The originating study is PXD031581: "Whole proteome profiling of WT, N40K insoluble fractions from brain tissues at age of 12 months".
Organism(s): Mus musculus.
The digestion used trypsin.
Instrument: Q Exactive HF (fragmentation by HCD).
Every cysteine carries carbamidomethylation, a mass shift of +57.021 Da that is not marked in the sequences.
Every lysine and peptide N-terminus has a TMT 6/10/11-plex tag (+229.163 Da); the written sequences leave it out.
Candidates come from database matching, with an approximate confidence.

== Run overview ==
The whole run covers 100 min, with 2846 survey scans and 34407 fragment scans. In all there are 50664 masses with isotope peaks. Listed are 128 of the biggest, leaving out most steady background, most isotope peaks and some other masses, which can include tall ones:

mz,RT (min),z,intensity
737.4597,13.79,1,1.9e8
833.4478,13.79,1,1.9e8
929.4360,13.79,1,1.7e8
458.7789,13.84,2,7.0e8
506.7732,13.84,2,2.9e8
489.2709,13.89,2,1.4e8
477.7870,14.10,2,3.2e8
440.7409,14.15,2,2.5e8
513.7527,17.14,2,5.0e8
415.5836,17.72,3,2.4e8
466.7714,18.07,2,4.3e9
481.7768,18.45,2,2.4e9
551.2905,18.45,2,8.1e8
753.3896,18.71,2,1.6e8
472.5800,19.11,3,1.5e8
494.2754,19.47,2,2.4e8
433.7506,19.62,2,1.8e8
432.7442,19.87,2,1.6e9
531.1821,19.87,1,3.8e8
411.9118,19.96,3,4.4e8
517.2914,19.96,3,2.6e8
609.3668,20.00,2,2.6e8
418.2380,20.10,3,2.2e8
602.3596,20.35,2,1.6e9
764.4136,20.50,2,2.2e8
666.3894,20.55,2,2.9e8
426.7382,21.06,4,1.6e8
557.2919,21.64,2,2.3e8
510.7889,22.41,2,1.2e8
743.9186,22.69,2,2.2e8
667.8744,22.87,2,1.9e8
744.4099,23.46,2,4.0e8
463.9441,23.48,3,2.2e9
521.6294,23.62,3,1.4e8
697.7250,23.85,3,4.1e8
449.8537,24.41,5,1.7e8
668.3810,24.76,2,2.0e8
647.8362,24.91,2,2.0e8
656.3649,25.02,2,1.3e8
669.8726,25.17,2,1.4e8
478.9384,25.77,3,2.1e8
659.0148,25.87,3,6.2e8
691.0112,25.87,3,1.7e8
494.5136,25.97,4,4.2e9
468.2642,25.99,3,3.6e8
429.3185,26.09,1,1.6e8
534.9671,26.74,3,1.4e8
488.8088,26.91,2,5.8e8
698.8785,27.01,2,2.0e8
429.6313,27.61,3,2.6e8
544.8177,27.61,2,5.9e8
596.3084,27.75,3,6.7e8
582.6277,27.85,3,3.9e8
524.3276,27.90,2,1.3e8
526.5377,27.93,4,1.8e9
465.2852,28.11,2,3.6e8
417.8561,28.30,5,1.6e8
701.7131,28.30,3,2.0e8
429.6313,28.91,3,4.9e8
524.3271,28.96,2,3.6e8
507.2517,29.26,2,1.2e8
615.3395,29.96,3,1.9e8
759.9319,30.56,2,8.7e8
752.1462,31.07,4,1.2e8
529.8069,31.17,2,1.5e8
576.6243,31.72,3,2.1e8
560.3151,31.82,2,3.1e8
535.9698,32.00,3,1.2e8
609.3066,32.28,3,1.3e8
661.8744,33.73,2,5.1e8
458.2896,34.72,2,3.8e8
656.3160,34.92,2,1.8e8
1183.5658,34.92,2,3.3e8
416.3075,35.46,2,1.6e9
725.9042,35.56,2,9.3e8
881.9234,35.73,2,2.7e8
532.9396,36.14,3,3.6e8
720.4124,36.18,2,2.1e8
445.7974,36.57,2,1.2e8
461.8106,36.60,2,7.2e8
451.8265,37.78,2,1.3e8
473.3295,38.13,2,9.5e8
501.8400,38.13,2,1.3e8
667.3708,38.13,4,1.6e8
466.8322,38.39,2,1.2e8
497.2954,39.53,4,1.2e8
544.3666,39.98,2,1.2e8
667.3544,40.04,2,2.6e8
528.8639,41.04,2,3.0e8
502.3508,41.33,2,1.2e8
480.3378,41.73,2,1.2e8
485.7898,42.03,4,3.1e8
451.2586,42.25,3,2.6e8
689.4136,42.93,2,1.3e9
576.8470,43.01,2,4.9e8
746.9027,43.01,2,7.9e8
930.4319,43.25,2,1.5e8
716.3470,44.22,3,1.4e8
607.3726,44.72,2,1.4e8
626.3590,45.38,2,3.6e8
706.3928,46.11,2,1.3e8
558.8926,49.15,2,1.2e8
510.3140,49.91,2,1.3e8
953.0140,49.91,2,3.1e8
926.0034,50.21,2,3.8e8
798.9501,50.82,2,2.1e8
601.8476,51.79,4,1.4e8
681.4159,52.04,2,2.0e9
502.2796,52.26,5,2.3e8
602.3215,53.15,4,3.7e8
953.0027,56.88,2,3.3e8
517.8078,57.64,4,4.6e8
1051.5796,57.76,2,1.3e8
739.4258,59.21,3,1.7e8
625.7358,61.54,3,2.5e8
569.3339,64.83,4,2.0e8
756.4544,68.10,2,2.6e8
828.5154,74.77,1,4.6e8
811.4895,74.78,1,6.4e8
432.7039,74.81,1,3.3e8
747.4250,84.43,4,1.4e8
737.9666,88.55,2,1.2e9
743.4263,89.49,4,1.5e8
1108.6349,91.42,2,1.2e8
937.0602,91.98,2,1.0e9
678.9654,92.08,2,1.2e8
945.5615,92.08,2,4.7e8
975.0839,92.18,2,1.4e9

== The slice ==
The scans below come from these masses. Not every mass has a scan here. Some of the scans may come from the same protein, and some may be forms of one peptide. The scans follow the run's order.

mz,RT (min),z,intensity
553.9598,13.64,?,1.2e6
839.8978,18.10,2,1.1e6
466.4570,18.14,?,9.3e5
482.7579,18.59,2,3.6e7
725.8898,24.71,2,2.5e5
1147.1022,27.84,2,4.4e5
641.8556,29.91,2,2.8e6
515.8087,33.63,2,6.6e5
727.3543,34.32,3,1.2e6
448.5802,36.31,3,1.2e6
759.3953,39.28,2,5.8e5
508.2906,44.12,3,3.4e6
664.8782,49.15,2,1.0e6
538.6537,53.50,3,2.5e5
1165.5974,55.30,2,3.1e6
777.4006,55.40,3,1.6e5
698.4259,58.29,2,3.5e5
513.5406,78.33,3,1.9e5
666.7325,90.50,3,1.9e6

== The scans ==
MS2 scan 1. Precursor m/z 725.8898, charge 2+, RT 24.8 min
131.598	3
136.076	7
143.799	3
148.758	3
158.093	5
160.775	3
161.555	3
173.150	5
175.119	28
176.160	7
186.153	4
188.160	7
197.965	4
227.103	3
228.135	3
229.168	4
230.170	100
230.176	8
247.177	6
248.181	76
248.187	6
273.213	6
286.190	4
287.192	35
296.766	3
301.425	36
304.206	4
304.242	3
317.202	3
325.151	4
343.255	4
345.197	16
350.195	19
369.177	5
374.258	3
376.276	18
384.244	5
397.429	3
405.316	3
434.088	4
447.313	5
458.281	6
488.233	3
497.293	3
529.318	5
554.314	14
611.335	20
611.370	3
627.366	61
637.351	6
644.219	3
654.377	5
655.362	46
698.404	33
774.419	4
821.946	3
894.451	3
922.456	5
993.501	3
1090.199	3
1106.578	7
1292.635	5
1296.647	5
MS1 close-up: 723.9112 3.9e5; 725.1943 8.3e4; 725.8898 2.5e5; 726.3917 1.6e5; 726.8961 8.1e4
Fragment annotation: 175.119 is y1 +R, 922.456 is y9, 993.501 is y10 +A, 1106.578 is y11 +L, 345.197 is b1 +D, 458.281 is b2 +L, 529.318 is b3 +A, 774.419 is b6 +STG, 158.093 is y1-NH3, 317.202 is a1, 230.170 is intact tag
Likeliest peptide: DLASTGTSSVQR
Assignment confidence: 0.70
Close rivals: another sequence or form, 0.30

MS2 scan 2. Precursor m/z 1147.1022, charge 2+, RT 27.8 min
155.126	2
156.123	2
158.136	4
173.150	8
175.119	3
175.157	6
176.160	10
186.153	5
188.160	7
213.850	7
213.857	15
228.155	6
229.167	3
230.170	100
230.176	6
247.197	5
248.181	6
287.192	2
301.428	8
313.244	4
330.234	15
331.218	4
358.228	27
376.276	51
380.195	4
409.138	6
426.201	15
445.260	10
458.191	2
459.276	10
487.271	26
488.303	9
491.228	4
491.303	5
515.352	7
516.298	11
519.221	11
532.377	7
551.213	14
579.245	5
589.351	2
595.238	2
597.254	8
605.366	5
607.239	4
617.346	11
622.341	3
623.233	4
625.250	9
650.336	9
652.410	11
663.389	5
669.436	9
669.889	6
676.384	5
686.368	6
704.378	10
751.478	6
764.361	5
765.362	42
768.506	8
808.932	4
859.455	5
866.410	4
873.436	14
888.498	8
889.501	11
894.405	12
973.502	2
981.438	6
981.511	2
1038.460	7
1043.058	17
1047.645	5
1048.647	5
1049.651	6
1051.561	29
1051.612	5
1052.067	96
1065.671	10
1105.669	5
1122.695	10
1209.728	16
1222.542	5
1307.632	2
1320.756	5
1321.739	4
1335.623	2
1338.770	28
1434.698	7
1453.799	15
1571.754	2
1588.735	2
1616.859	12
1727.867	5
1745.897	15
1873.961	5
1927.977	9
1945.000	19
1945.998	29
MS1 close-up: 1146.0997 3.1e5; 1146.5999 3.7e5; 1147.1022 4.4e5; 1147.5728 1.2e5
Fragment annotation: 376.276 is y1 +K, 491.303 is y2 +D, 663.389 is y4 +AT, 888.498 is y6 +PQ, 331.218 is b1 +T, 445.260 is b2 +N, 516.298 is b3 +A, 617.346 is b4 +T, 704.378 is b5 +S, 686.368 is b5-H2O, 488.303 is a3, 589.351 is a4, 676.384 is a5, 230.170 is intact tag, 889.501 is y6 isotope
Likeliest peptide: TNATSPGVNSSASPQATDK isolated at M+2
Assignment confidence: 0.90

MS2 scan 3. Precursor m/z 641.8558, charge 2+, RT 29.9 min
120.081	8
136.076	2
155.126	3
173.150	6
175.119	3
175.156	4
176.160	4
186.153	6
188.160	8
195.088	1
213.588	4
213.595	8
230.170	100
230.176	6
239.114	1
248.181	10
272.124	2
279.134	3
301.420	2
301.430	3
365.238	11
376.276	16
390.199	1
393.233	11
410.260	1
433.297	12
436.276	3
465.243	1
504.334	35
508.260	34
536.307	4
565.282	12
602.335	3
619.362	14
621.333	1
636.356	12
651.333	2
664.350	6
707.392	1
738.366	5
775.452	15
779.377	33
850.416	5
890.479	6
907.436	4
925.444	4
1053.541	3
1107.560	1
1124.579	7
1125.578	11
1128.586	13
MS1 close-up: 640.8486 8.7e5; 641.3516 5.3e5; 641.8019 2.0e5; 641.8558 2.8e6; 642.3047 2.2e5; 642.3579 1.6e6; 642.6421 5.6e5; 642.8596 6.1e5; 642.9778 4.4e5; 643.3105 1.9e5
Fragment annotation: 376.276 is y1 +K, 433.297 is y2 +G, 504.334 is y3 +A, 619.362 is y4 +D, 775.452 is y6 +GV, 890.479 is y7 +D, 393.233 is b1 +Y, 508.260 is b2 +D, 565.282 is b3 +G, 664.350 is b4 +V, 779.377 is b5 +D, 850.416 is b6 +A, 907.436 is b7 +G, 602.335 is y4-NH3, 365.238 is a1, 636.356 is a4, 272.124 is DGV internal, 136.076 is imm(Y), 230.170 is intact tag
Likeliest peptide: YDGVDAGK
Assignment confidence: 0.99

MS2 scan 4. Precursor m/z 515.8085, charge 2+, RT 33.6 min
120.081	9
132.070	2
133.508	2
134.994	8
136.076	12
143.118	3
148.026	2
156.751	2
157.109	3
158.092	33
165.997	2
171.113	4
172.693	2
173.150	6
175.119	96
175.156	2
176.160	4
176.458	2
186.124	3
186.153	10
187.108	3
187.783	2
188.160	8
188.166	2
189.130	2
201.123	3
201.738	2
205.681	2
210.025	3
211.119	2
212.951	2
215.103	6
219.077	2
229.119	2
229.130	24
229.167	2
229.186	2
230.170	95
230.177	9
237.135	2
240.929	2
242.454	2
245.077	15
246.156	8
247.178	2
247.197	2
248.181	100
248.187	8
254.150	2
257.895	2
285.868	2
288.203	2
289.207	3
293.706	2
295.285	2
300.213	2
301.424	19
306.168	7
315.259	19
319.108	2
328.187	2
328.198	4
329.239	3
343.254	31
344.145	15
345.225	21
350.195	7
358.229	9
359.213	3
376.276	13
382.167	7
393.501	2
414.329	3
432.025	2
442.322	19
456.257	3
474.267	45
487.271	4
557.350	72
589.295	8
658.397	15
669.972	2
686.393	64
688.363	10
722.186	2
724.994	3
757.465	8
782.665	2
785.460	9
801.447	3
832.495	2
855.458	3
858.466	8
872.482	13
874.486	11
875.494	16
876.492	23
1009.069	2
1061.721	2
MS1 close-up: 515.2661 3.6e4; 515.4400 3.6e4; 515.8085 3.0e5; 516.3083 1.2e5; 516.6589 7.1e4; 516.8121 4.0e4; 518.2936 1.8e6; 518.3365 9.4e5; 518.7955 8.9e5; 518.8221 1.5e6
Fragment annotation: 175.119 is y1 +R, 246.156 is y2 +A, 345.225 is y3 +V, 474.267 is y4 +E, 589.295 is y5 +D, 688.363 is y6 +V, 343.254 is b1 +L, 442.322 is b2 +V, 557.350 is b3 +D, 686.393 is b4 +E, 785.460 is b5 +V, 157.109 is y1-H2O, 158.092 is y1-NH3, 229.130 is y2-NH3, 328.198 is y3-NH3, 456.257 is y4-H2O, 315.259 is a1, 414.329 is a2, 658.397 is a4, 757.465 is a5, 143.118 is VA-CO internal, 171.113 is VA internal, 187.108 is VD-CO internal, 201.123 is EV-CO internal, 215.103 is VD internal, 229.119 is EV internal, 245.077 is DE internal, 344.145 is VDE internal, 230.170 is intact tag
Likeliest peptide: LVDEVAR
Assignment confidence: 0.99

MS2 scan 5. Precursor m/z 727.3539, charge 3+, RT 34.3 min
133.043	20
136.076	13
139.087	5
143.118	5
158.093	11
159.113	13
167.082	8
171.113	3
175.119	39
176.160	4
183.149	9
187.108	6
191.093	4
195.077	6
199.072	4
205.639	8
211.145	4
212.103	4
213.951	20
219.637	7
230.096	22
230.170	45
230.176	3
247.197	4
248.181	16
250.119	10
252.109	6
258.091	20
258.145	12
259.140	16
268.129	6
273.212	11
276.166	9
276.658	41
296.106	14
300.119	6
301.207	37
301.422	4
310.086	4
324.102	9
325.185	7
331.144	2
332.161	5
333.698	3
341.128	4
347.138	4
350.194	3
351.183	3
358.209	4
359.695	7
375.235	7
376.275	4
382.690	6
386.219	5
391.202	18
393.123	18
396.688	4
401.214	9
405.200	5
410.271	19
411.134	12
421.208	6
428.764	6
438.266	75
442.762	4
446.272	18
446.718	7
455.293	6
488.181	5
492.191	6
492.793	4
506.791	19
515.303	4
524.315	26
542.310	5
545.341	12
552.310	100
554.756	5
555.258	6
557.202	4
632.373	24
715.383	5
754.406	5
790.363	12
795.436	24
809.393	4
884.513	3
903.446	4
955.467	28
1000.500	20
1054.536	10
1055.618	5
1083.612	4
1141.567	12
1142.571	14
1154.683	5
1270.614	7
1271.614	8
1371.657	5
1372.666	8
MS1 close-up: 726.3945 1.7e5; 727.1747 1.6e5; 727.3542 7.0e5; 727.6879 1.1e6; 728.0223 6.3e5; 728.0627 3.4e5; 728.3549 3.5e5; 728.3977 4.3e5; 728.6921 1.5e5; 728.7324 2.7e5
Fragment annotation: 175.119 is y1 +R, 276.166 is y2 +T, 375.235 is y3 +V, 446.272 is y4 +A, 545.341 is y5 +V, 632.373 is y6 +S, 795.436 is y7 +Y, 955.467 is y8 +C, 1054.536 is y9 +V, 1141.567 is y10 +S, 1270.614 is y11 +E, 1371.657 is y12 +T, 301.207 is b1 +A, 438.266 is b2 +H, 219.637 is b2(2+), 552.310 is b3 +N, 276.658 is b3(2+), 325.185 is b4(2+) +P, 809.393 is b5 +C, 405.200 is b5(2+), 158.093 is y1-NH3, 259.140 is y2-NH3, 358.209 is y3-NH3, 396.688 is b5-NH3(2+), 446.718 is b6-H2O(2+), 554.756 is b8-H2O(2+), 273.212 is a1, 410.271 is a2, 524.315 is a3, 143.118 is VA-CO internal, 159.113 is SV-CO internal, 171.113 is VA internal, 187.108 is SV internal, 212.103 is NP internal, 230.096 is PC-CO internal, 252.109 is HN internal, 258.091 is PC internal, 258.145 is SVA internal, 296.106 is CY-CO internal, 324.102 is CY internal, 347.138 is SVC internal, 393.123 is CYS-H2O internal, 411.134 is CYS internal, 421.208 is YSVA internal, 488.181 is PCTE internal, 133.043 is imm(C(cam)), 136.076 is imm(Y), 230.170 is intact tag, 555.258 is b8-H2O(2+) isotope, 1142.571 is y10 isotope, 1271.614 is y11 isotope
Likeliest peptide: AHNPCTESVCYSVAVTR
Assignment confidence: 0.99
Another precursor seems to contribute: RQEQIQAVPIANCQAAR/3 at m/z 728.06, with 790.363 is y7, 884.513 is b5, 903.446 is y8, 1000.500 is y9, 1083.612 is b7

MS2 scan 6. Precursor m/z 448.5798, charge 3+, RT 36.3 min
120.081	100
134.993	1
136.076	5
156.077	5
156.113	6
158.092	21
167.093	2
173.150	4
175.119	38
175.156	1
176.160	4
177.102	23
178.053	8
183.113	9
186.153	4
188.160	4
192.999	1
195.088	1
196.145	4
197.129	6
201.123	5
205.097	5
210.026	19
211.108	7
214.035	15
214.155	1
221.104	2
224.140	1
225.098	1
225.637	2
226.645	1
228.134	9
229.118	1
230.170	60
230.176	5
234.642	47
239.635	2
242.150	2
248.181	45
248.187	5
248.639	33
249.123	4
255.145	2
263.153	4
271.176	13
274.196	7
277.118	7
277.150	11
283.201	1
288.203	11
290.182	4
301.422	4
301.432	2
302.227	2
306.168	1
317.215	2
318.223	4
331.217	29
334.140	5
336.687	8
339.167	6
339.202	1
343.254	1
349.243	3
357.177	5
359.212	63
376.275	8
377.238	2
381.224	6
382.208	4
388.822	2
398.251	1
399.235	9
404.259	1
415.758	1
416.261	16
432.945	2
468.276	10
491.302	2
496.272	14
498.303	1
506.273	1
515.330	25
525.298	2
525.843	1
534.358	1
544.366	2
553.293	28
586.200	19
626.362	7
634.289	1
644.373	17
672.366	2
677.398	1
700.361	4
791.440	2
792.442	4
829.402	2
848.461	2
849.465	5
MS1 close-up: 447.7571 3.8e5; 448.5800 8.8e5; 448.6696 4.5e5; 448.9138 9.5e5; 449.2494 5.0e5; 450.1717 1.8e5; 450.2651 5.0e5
Fragment annotation: 175.119 is y1 +R, 288.203 is y2 +L, 416.261 is y3 +Q, 515.330 is y4 +V, 644.373 is y5 +E, 791.440 is y6 +F, 848.461 is y7 +G, 359.212 is b1 +E, 496.272 is b2 +H, 248.639 is b2(2+), 553.293 is b3 +G, 277.150 is b3(2+), 700.361 is b4 +F, 829.402 is b5 +E, 158.092 is y1-NH3, 271.176 is y2-NH3, 398.251 is y3-H2O, 399.235 is y3-NH3, 498.303 is y4-NH3, 626.362 is y5-H2O, 239.635 is b2-H2O(2+), 331.217 is a1, 468.276 is a2, 525.298 is a3, 672.366 is precursor(2+), 167.093 is HG-CO internal, 177.102 is GF-CO internal, 195.088 is HG internal, 201.123 is EV-CO internal, 205.097 is GF internal, 211.108 is EV-H2O internal, 214.155 is QL-CO internal, 228.134 is VQ internal, 229.118 is EV internal, 242.150 is QL internal, 249.123 is FE-CO internal, 277.118 is FE internal, 334.140 is GFE internal, 339.167 is EVQ-H2O internal, 357.177 is EVQ internal, 120.081 is imm(F), 230.170 is intact tag
Likeliest peptide: EHGFEVQLR
Assignment confidence: 0.99

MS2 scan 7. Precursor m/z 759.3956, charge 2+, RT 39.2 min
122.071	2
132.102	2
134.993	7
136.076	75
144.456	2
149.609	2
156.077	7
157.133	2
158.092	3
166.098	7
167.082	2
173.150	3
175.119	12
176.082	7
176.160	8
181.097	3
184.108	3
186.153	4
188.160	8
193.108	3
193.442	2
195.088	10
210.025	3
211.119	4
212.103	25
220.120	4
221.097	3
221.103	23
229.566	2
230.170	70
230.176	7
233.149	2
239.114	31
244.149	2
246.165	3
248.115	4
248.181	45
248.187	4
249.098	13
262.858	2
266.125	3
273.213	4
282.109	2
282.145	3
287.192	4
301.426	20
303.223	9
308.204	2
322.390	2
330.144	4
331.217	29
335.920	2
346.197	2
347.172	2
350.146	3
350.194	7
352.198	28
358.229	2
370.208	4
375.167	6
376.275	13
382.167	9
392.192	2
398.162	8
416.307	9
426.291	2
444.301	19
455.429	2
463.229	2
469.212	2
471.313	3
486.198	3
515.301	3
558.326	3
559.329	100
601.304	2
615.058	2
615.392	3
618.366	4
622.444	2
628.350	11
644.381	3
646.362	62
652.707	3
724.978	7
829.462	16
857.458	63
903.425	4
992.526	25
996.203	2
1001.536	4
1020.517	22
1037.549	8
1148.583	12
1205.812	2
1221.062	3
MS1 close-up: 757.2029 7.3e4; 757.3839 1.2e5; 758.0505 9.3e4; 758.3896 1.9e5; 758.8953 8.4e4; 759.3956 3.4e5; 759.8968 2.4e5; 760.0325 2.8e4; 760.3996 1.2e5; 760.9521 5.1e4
Fragment annotation: 132.102 is y1 +L, 233.149 is y2 +T, 370.208 is y3 +H, 331.217 is b1 +T, 444.301 is b2 +I, 559.329 is b3 +D, 646.362 is b4 +S, 857.458 is b6 +PN, 1020.517 is b7 +Y, 1148.583 is b8 +Q, 352.198 is y3-H2O, 426.291 is b2-H2O, 628.350 is b4-H2O, 303.223 is a1, 416.307 is a2, 618.366 is a4, 829.462 is a6, 992.526 is a7, 184.108 is PN-CO internal, 211.119 is HT-CO internal, 212.103 is PN internal, 221.103 is HT-H2O internal, 239.114 is HT internal, 266.125 is QH internal, 375.167 is PNY internal, 136.076 is imm(Y), 230.170 is intact tag
Likeliest peptide: TIDSPNYQHTL
Assignment confidence: 0.99

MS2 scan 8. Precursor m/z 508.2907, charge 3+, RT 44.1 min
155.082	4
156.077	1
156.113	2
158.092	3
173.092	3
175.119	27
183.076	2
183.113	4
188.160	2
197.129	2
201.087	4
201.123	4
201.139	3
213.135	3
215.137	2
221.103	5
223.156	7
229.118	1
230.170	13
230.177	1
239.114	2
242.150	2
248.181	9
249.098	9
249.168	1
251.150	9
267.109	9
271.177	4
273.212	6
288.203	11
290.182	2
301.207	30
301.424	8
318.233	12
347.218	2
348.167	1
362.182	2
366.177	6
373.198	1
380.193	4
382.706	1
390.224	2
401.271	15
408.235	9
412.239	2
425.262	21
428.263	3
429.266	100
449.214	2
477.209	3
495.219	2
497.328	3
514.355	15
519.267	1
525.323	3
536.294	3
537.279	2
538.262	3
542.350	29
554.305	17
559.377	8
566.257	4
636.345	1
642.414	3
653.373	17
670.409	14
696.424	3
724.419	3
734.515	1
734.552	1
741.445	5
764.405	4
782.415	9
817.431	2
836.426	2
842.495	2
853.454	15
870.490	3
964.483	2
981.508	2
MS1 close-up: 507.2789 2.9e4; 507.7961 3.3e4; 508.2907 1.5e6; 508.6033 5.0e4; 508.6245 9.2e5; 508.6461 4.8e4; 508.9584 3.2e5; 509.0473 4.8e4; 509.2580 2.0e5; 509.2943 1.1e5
Fragment annotation: 175.119 is y1 +R, 288.203 is y2 +L, 425.262 is y3 +H, 213.135 is y3(2+), 554.305 is y4 +E, 653.373 is y5 +V, 782.415 is y6 +E, 853.454 is y7 +A, 981.508 is y8 +Q, 301.207 is b1 +A, 429.266 is b2 +Q, 542.350 is b3 +L, 670.409 is b4 +Q, 741.445 is b5 +A, 870.490 is b6 +E, 158.092 is y1-NH3, 271.177 is y2-NH3, 408.235 is y3-NH3, 536.294 is y4-H2O, 537.279 is y4-NH3, 636.345 is y5-NH3, 764.405 is y6-H2O, 382.706 is y6-H2O(2+), 836.426 is y7-NH3, 964.483 is y8-NH3, 412.239 is b2-NH3, 525.323 is b3-NH3, 724.419 is b5-NH3, 273.212 is a1, 401.271 is a2, 514.355 is a3, 642.414 is a4, 842.495 is a6, 173.092 is AE-CO internal, 183.076 is AE-H2O internal, 201.087 is AE internal, 201.123 is EV-CO internal, 223.156 is HL-CO internal, 229.118 is EV internal, 239.114 is EH-CO internal, 242.150 is QL internal, 249.098 is EH-H2O internal, 251.150 is HL internal, 267.109 is EH internal, 348.167 is VEH-H2O internal, 362.182 is EHL-H2O internal, 366.177 is VEH internal, 380.193 is EHL internal, 495.219 is EVEH internal, 230.170 is intact tag
Likeliest peptide: AQLQAEVEHLR
Assignment confidence: 0.99

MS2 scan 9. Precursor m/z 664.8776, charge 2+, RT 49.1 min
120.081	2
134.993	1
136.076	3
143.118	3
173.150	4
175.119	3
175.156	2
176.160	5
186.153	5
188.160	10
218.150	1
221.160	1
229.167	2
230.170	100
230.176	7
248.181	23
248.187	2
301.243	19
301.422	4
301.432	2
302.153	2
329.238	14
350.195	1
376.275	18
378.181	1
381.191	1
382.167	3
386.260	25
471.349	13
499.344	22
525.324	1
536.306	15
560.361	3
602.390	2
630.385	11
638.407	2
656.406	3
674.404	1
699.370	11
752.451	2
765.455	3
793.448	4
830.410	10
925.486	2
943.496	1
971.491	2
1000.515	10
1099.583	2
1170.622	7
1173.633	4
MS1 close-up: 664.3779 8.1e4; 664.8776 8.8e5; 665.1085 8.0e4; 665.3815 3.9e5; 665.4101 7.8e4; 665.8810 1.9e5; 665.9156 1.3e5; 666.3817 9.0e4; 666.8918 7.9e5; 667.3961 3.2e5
Fragment annotation: 376.275 is y1 +K, 536.306 is y2 +C, 699.370 is y3 +Y, 830.410 is y4 +M, 943.496 is y5 +I, 1000.515 is y6 +G, 329.238 is b1 +V, 386.260 is b2 +G, 499.344 is b3 +I, 630.385 is b4 +M, 793.448 is b5 +Y, 301.243 is a1, 471.349 is a3, 602.390 is a4, 765.455 is a5, 302.153 is GIM internal, 136.076 is imm(Y), 230.170 is intact tag
Likeliest peptide: VGIMYCK
Assignment confidence: 0.99

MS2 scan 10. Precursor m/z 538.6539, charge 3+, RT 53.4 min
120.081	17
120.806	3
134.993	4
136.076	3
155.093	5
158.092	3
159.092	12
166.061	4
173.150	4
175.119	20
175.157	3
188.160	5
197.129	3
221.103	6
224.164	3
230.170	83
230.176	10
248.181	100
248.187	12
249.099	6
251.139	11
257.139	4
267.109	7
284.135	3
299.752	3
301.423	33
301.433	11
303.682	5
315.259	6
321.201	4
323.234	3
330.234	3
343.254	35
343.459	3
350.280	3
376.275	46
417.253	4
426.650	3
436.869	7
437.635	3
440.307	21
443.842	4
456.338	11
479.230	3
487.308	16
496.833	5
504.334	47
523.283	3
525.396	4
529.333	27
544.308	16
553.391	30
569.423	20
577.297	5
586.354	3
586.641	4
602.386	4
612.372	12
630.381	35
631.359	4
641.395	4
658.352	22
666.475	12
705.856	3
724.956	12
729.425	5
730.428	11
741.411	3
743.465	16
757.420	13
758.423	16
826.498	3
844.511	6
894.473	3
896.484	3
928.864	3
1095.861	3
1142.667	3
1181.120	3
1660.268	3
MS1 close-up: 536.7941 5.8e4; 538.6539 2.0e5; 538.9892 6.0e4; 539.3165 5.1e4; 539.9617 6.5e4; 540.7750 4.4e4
Fragment annotation: 376.275 is y1 +K, 504.334 is y2 +Q, 641.395 is y3 +H, 321.201 is y3(2+), 343.254 is b1 +L, 529.333 is b2 +W, 630.381 is b3 +T, 743.465 is b4 +L, 844.511 is b5 +T, 487.308 is y2-NH3, 612.372 is b3-H2O, 826.498 is b5-H2O, 315.259 is a1, 602.386 is a3, 159.092 is imm(W), 230.170 is intact tag
Likeliest peptide: LWTLTEHQK
Assignment confidence: 0.99

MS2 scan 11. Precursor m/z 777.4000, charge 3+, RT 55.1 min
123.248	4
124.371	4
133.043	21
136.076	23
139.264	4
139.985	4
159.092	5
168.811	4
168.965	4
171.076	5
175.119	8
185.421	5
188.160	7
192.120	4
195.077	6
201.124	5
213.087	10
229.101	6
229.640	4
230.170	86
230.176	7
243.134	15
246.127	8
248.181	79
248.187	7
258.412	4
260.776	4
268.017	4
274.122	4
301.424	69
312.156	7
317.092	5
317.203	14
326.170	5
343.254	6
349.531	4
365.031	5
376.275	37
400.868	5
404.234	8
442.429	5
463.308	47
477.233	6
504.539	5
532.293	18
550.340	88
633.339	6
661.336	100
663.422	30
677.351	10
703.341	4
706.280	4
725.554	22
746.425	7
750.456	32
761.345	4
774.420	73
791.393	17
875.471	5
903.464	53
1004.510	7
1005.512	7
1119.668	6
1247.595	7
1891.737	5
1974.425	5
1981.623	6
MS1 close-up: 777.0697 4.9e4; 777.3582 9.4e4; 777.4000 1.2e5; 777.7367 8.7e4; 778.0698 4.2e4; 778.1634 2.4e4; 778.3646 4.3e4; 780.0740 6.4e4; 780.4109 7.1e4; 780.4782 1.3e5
Fragment annotation: 376.275 is y1 +K, 463.308 is y2 +S, 550.340 is y3 +S, 663.422 is y4 +L, 750.456 is y5 +S, 317.203 is b1 +S, 404.234 is b2 +S, 532.293 is b3 +Q, 661.336 is b4 +E, 774.420 is b5 +I, 903.464 is b6 +E, 1004.510 is b7 +T, 633.339 is a4, 746.425 is a5, 875.471 is a6, 201.124 is SL internal, 243.134 is EI internal, 246.127 is CL-CO internal, 274.122 is CL internal, 133.043 is imm(C(cam)), 230.170 is intact tag, 1005.512 is b7 isotope
Likeliest peptide: SSQEIETSSCLESLSSK
Assignment confidence: 0.99

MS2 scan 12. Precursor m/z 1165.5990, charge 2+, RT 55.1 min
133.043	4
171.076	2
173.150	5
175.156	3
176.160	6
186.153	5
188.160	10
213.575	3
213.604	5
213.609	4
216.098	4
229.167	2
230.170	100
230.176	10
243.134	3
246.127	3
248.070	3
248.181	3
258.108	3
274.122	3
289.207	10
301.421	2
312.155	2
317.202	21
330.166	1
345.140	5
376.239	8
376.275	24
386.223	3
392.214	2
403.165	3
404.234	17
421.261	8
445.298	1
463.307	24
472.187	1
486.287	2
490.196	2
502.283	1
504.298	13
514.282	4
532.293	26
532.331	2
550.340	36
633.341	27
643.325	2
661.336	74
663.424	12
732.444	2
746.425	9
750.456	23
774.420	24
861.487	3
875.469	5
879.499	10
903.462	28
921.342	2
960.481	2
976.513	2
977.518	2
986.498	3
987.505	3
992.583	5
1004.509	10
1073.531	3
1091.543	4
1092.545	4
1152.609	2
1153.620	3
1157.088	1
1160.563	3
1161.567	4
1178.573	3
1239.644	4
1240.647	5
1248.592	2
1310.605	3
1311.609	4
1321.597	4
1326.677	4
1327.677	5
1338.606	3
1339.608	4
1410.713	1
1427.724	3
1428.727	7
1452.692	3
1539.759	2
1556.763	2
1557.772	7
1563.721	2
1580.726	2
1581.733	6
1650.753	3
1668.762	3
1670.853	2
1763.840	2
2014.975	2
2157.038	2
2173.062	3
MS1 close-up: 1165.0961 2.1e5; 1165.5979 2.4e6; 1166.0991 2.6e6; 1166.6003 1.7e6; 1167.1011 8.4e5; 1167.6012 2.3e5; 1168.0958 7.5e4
Same neutral mass as scan 11, at another charge and at about the same time. Recurring here: scan 11's b5, b6, b7, y1, y2, y3, y4 and y5.
Fragment annotation: 376.275 is y1 +K, 463.307 is y2 +S, 550.340 is y3 +S, 663.424 is y4 +L, 750.456 is y5 +S, 879.499 is y6 +E, 992.583 is y7 +L, 1152.609 is y8 +C, 1239.644 is y9 +S, 1326.677 is y10 +S, 1427.724 is y11 +T, 1556.763 is y12 +E, 317.202 is b1 +S, 404.234 is b2 +S, 532.293 is b3 +Q, 661.336 is b4 +E, 774.420 is b5 +I, 903.462 is b6 +E, 1004.509 is b7 +T, 1091.543 is b8 +S, 1178.573 is b9 +S, 1338.606 is b10 +C, 1580.726 is b12 +LE, 445.298 is y2-H2O, 532.331 is y3-H2O, 732.444 is y5-H2O, 861.487 is y6-H2O, 386.223 is b2-H2O, 514.282 is b3-H2O, 643.325 is b4-H2O, 986.498 is b7-H2O, 1073.531 is b8-H2O, 1160.563 is b9-H2O, 289.207 is a1, 376.239 is a2, 504.298 is a3, 633.341 is a4, 746.425 is a5, 875.469 is a6, 976.513 is a7, 1310.605 is a10, 1157.088 is precursor-NH3(2+), 216.098 is SQ internal, 243.134 is EI internal, 246.127 is CL-CO internal, 248.070 is SC internal, 258.108 is QE internal, 274.122 is CL internal, 312.155 is LES-H2O internal, 330.166 is LES internal, 345.140 is SQE internal, 403.165 is CLE internal, 490.196 is SCLE internal, 133.043 is imm(C(cam)), 230.170 is intact tag, 977.518 is a7 isotope, 987.505 is b7-H2O isotope, 1092.545 is b8 isotope, 1153.620 is y8 isotope, 1161.567 is b9-H2O isotope, 1240.647 is y9 isotope, 1311.609 is a10 isotope, 1327.677 is y10 isotope, 1339.608 is b10 isotope
Likeliest peptide: SSQEIETSSCLESLSSK
Assignment confidence: 0.99

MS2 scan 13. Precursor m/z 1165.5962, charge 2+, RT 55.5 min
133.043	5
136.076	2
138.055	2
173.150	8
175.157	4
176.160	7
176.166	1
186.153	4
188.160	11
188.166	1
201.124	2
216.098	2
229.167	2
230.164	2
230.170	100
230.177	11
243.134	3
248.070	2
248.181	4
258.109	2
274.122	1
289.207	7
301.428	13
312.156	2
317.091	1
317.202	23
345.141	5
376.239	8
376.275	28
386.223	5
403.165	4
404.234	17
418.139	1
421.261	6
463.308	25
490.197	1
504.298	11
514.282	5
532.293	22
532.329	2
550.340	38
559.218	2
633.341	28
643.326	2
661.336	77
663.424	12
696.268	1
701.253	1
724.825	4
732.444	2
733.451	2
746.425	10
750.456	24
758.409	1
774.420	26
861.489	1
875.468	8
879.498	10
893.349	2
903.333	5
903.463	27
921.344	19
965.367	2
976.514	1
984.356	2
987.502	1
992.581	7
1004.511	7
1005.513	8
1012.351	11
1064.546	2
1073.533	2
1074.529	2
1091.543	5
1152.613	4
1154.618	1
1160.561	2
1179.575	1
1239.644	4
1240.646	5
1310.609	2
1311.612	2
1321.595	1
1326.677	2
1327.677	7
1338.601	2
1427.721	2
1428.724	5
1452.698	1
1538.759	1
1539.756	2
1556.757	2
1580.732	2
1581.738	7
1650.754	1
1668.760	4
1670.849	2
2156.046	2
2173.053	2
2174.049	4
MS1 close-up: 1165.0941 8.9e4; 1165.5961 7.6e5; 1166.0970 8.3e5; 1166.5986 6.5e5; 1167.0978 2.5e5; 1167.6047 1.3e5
The same neutral mass as scan 11, at another charge and at about the same time. Recurring here: scan 11's b5, b6, b7, y1, y2, y3, y4 and y5.
Fragment annotation: 376.275 is y1 +K, 463.308 is y2 +S, 550.340 is y3 +S, 663.424 is y4 +L, 750.456 is y5 +S, 879.498 is y6 +E, 992.581 is y7 +L, 1152.613 is y8 +C, 1239.644 is y9 +S, 1326.677 is y10 +S, 1427.721 is y11 +T, 1556.757 is y12 +E, 317.202 is b1 +S, 404.234 is b2 +S, 532.293 is b3 +Q, 661.336 is b4 +E, 774.420 is b5 +I, 903.463 is b6 +E, 1004.511 is b7 +T, 1091.543 is b8 +S, 1338.601 is b10 +SC, 1580.732 is b12 +LE, 532.329 is y3-H2O, 732.444 is y5-H2O, 861.489 is y6-H2O, 1538.759 is y12-H2O, 386.223 is b2-H2O, 514.282 is b3-H2O, 643.326 is b4-H2O, 1073.533 is b8-H2O, 1160.561 is b9-H2O, 289.207 is a1, 376.239 is a2, 504.298 is a3, 633.341 is a4, 746.425 is a5, 875.468 is a6, 976.514 is a7, 1310.609 is a10, 201.124 is SL internal, 216.098 is SQ internal, 243.134 is EI internal, 248.070 is SC internal, 258.109 is QE internal, 274.122 is CL internal, 345.141 is SQE internal, 403.165 is CLE internal, 490.197 is SCLE internal, 133.043 is imm(C(cam)), 230.170 is intact tag, 1005.513 is b7 isotope, 1240.646 is y9 isotope, 1311.612 is a10 isotope, 1539.756 is y12-H2O isotope
Likeliest peptide: SSQEIETSSCLESLSSK
Assignment confidence: 0.99

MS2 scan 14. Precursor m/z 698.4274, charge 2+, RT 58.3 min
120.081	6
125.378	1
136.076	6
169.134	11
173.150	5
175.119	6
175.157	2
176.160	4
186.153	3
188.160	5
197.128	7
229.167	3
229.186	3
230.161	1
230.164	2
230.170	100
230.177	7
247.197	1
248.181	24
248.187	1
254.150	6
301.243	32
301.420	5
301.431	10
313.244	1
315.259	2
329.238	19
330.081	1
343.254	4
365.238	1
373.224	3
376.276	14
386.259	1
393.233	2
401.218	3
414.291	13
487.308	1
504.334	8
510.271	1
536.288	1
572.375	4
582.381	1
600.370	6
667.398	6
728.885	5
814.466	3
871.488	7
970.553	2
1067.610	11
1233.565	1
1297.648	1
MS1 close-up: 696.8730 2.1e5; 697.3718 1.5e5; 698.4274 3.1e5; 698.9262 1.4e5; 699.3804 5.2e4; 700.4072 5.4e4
Fragment annotation: 376.276 is y1 +K, 504.334 is y2 +Q, 667.398 is y3 +Y, 814.466 is y4 +F, 871.488 is y5 +G, 970.553 is y6 +V, 1067.610 is y7 +P, 329.238 is b1 +V, 582.381 is b4 +PVG, 487.308 is y2-NH3, 301.243 is a1, 254.150 is PVG internal, 401.218 is PVGF internal, 120.081 is imm(F), 136.076 is imm(Y), 230.170 is intact tag
Likeliest peptide: VPVGFYQK
Assignment confidence: 0.99

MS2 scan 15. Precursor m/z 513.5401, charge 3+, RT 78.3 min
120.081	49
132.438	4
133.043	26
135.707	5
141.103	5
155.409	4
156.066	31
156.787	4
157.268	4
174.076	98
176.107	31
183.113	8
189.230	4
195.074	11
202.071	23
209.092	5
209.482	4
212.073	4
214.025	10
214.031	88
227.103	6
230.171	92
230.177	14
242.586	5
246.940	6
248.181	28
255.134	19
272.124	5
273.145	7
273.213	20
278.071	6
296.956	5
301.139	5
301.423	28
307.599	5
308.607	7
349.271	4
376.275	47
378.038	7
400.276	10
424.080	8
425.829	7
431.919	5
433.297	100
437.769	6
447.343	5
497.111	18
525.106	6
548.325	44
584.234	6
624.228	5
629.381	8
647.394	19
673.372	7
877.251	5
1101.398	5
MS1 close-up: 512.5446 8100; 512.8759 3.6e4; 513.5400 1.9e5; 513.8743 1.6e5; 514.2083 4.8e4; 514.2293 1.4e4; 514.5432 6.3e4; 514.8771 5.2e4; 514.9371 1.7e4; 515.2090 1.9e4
Fragment annotation: no ion series assigned
Likeliest peptide: no reliable match

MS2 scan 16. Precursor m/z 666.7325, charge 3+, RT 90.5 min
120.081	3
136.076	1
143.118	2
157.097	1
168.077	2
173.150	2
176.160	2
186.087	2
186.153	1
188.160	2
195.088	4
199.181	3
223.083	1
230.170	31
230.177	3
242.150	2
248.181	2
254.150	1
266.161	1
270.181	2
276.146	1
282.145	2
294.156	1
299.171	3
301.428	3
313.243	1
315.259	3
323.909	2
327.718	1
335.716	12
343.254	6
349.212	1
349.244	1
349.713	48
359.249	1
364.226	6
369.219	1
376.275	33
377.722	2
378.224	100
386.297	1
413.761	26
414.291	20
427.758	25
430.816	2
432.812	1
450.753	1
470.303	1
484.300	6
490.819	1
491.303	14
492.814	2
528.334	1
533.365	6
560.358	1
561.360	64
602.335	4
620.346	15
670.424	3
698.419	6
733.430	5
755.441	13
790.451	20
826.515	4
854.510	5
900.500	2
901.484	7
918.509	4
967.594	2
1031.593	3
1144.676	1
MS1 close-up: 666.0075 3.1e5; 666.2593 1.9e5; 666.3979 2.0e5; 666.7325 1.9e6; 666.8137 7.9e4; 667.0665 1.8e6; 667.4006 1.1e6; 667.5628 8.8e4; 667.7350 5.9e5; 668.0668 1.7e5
Fragment annotation: 376.275 is y1 +K, 491.303 is y2 +D, 620.346 is y3 +E, 733.430 is y4 +L, 790.451 is y5 +G, 918.509 is y6 +Q, 1031.593 is y7 +L, 1144.676 is y8 +L, 343.254 is b1 +L, 414.291 is b2 +A, 561.360 is b3 +F, 698.419 is b4 +H, 349.713 is b4(2+), 755.441 is b5 +G, 378.224 is b5(2+), 854.510 is b6 +V, 427.758 is b6(2+), 967.594 is b7 +L, 484.300 is b7(2+), 359.249 is y1-NH3, 602.335 is y3-H2O, 900.500 is y6-H2O, 901.484 is y6-NH3, 450.753 is y6-H2O(2+), 369.219 is b5-H2O(2+), 315.259 is a1, 386.297 is a2, 533.365 is a3, 670.424 is a4, 826.515 is a6, 157.097 is GV internal, 186.087 is QG internal, 195.088 is HG internal, 242.150 is LQ internal, 270.181 is GVL internal, 294.156 is HGV internal, 299.171 is LQG internal, 120.081 is imm(F), 230.170 is intact tag
Likeliest peptide: LAFHGVLLQGLEDK
Assignment confidence: 0.99

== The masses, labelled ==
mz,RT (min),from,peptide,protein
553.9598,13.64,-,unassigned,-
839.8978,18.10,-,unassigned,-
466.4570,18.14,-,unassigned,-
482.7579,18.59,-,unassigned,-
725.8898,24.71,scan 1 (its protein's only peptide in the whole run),DLASTGTSSVQR (uncertain),"Nin, if the peptide is right (rests on one peptide)"
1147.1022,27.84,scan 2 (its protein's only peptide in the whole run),TNATSPGVNSSASPQATDK isolated at M+2,Srgap2 (rests on one peptide)
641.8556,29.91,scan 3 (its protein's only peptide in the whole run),YDGVDAGK,Hmgcs1 (rests on one peptide)
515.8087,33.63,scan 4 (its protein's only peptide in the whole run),LVDEVAR,Haus6 (rests on one peptide)
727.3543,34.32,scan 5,AHNPCTESVCYSVAVTR,Sipa1l1
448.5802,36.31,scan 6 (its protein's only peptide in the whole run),EHGFEVQLR,Sclt1 (rests on one peptide)
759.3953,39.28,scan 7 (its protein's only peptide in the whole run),TIDSPNYQHTL,Pierce2 (rests on one peptide)
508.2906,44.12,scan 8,AQLQAEVEHLR,Sipa1l1
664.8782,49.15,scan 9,VGIMYCK,Sipa1l1
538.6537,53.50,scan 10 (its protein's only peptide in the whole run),LWTLTEHQK,Zfp334 (rests on one peptide)
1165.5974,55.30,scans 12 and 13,SSQEIETSSCLESLSSK,Sipa1l1
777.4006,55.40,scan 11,SSQEIETSSCLESLSSK,Sipa1l1
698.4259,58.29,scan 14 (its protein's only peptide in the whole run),VPVGFYQK,Phka2 (rests on one peptide)
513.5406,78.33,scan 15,unassigned,-
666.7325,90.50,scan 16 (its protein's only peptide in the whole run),LAFHGVLLQGLEDK,Eefsec (rests on one peptide)

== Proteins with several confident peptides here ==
- Scans 5, 8, 9, 11, 12 and 13: 4 peptides of Signal-induced proliferation-associated 1-like protein 1 (Sipa1l1, Q8C0T5). These scans cover residues 96-112, 613-619, 741-757 and 1741-1751 of its 1782 residues.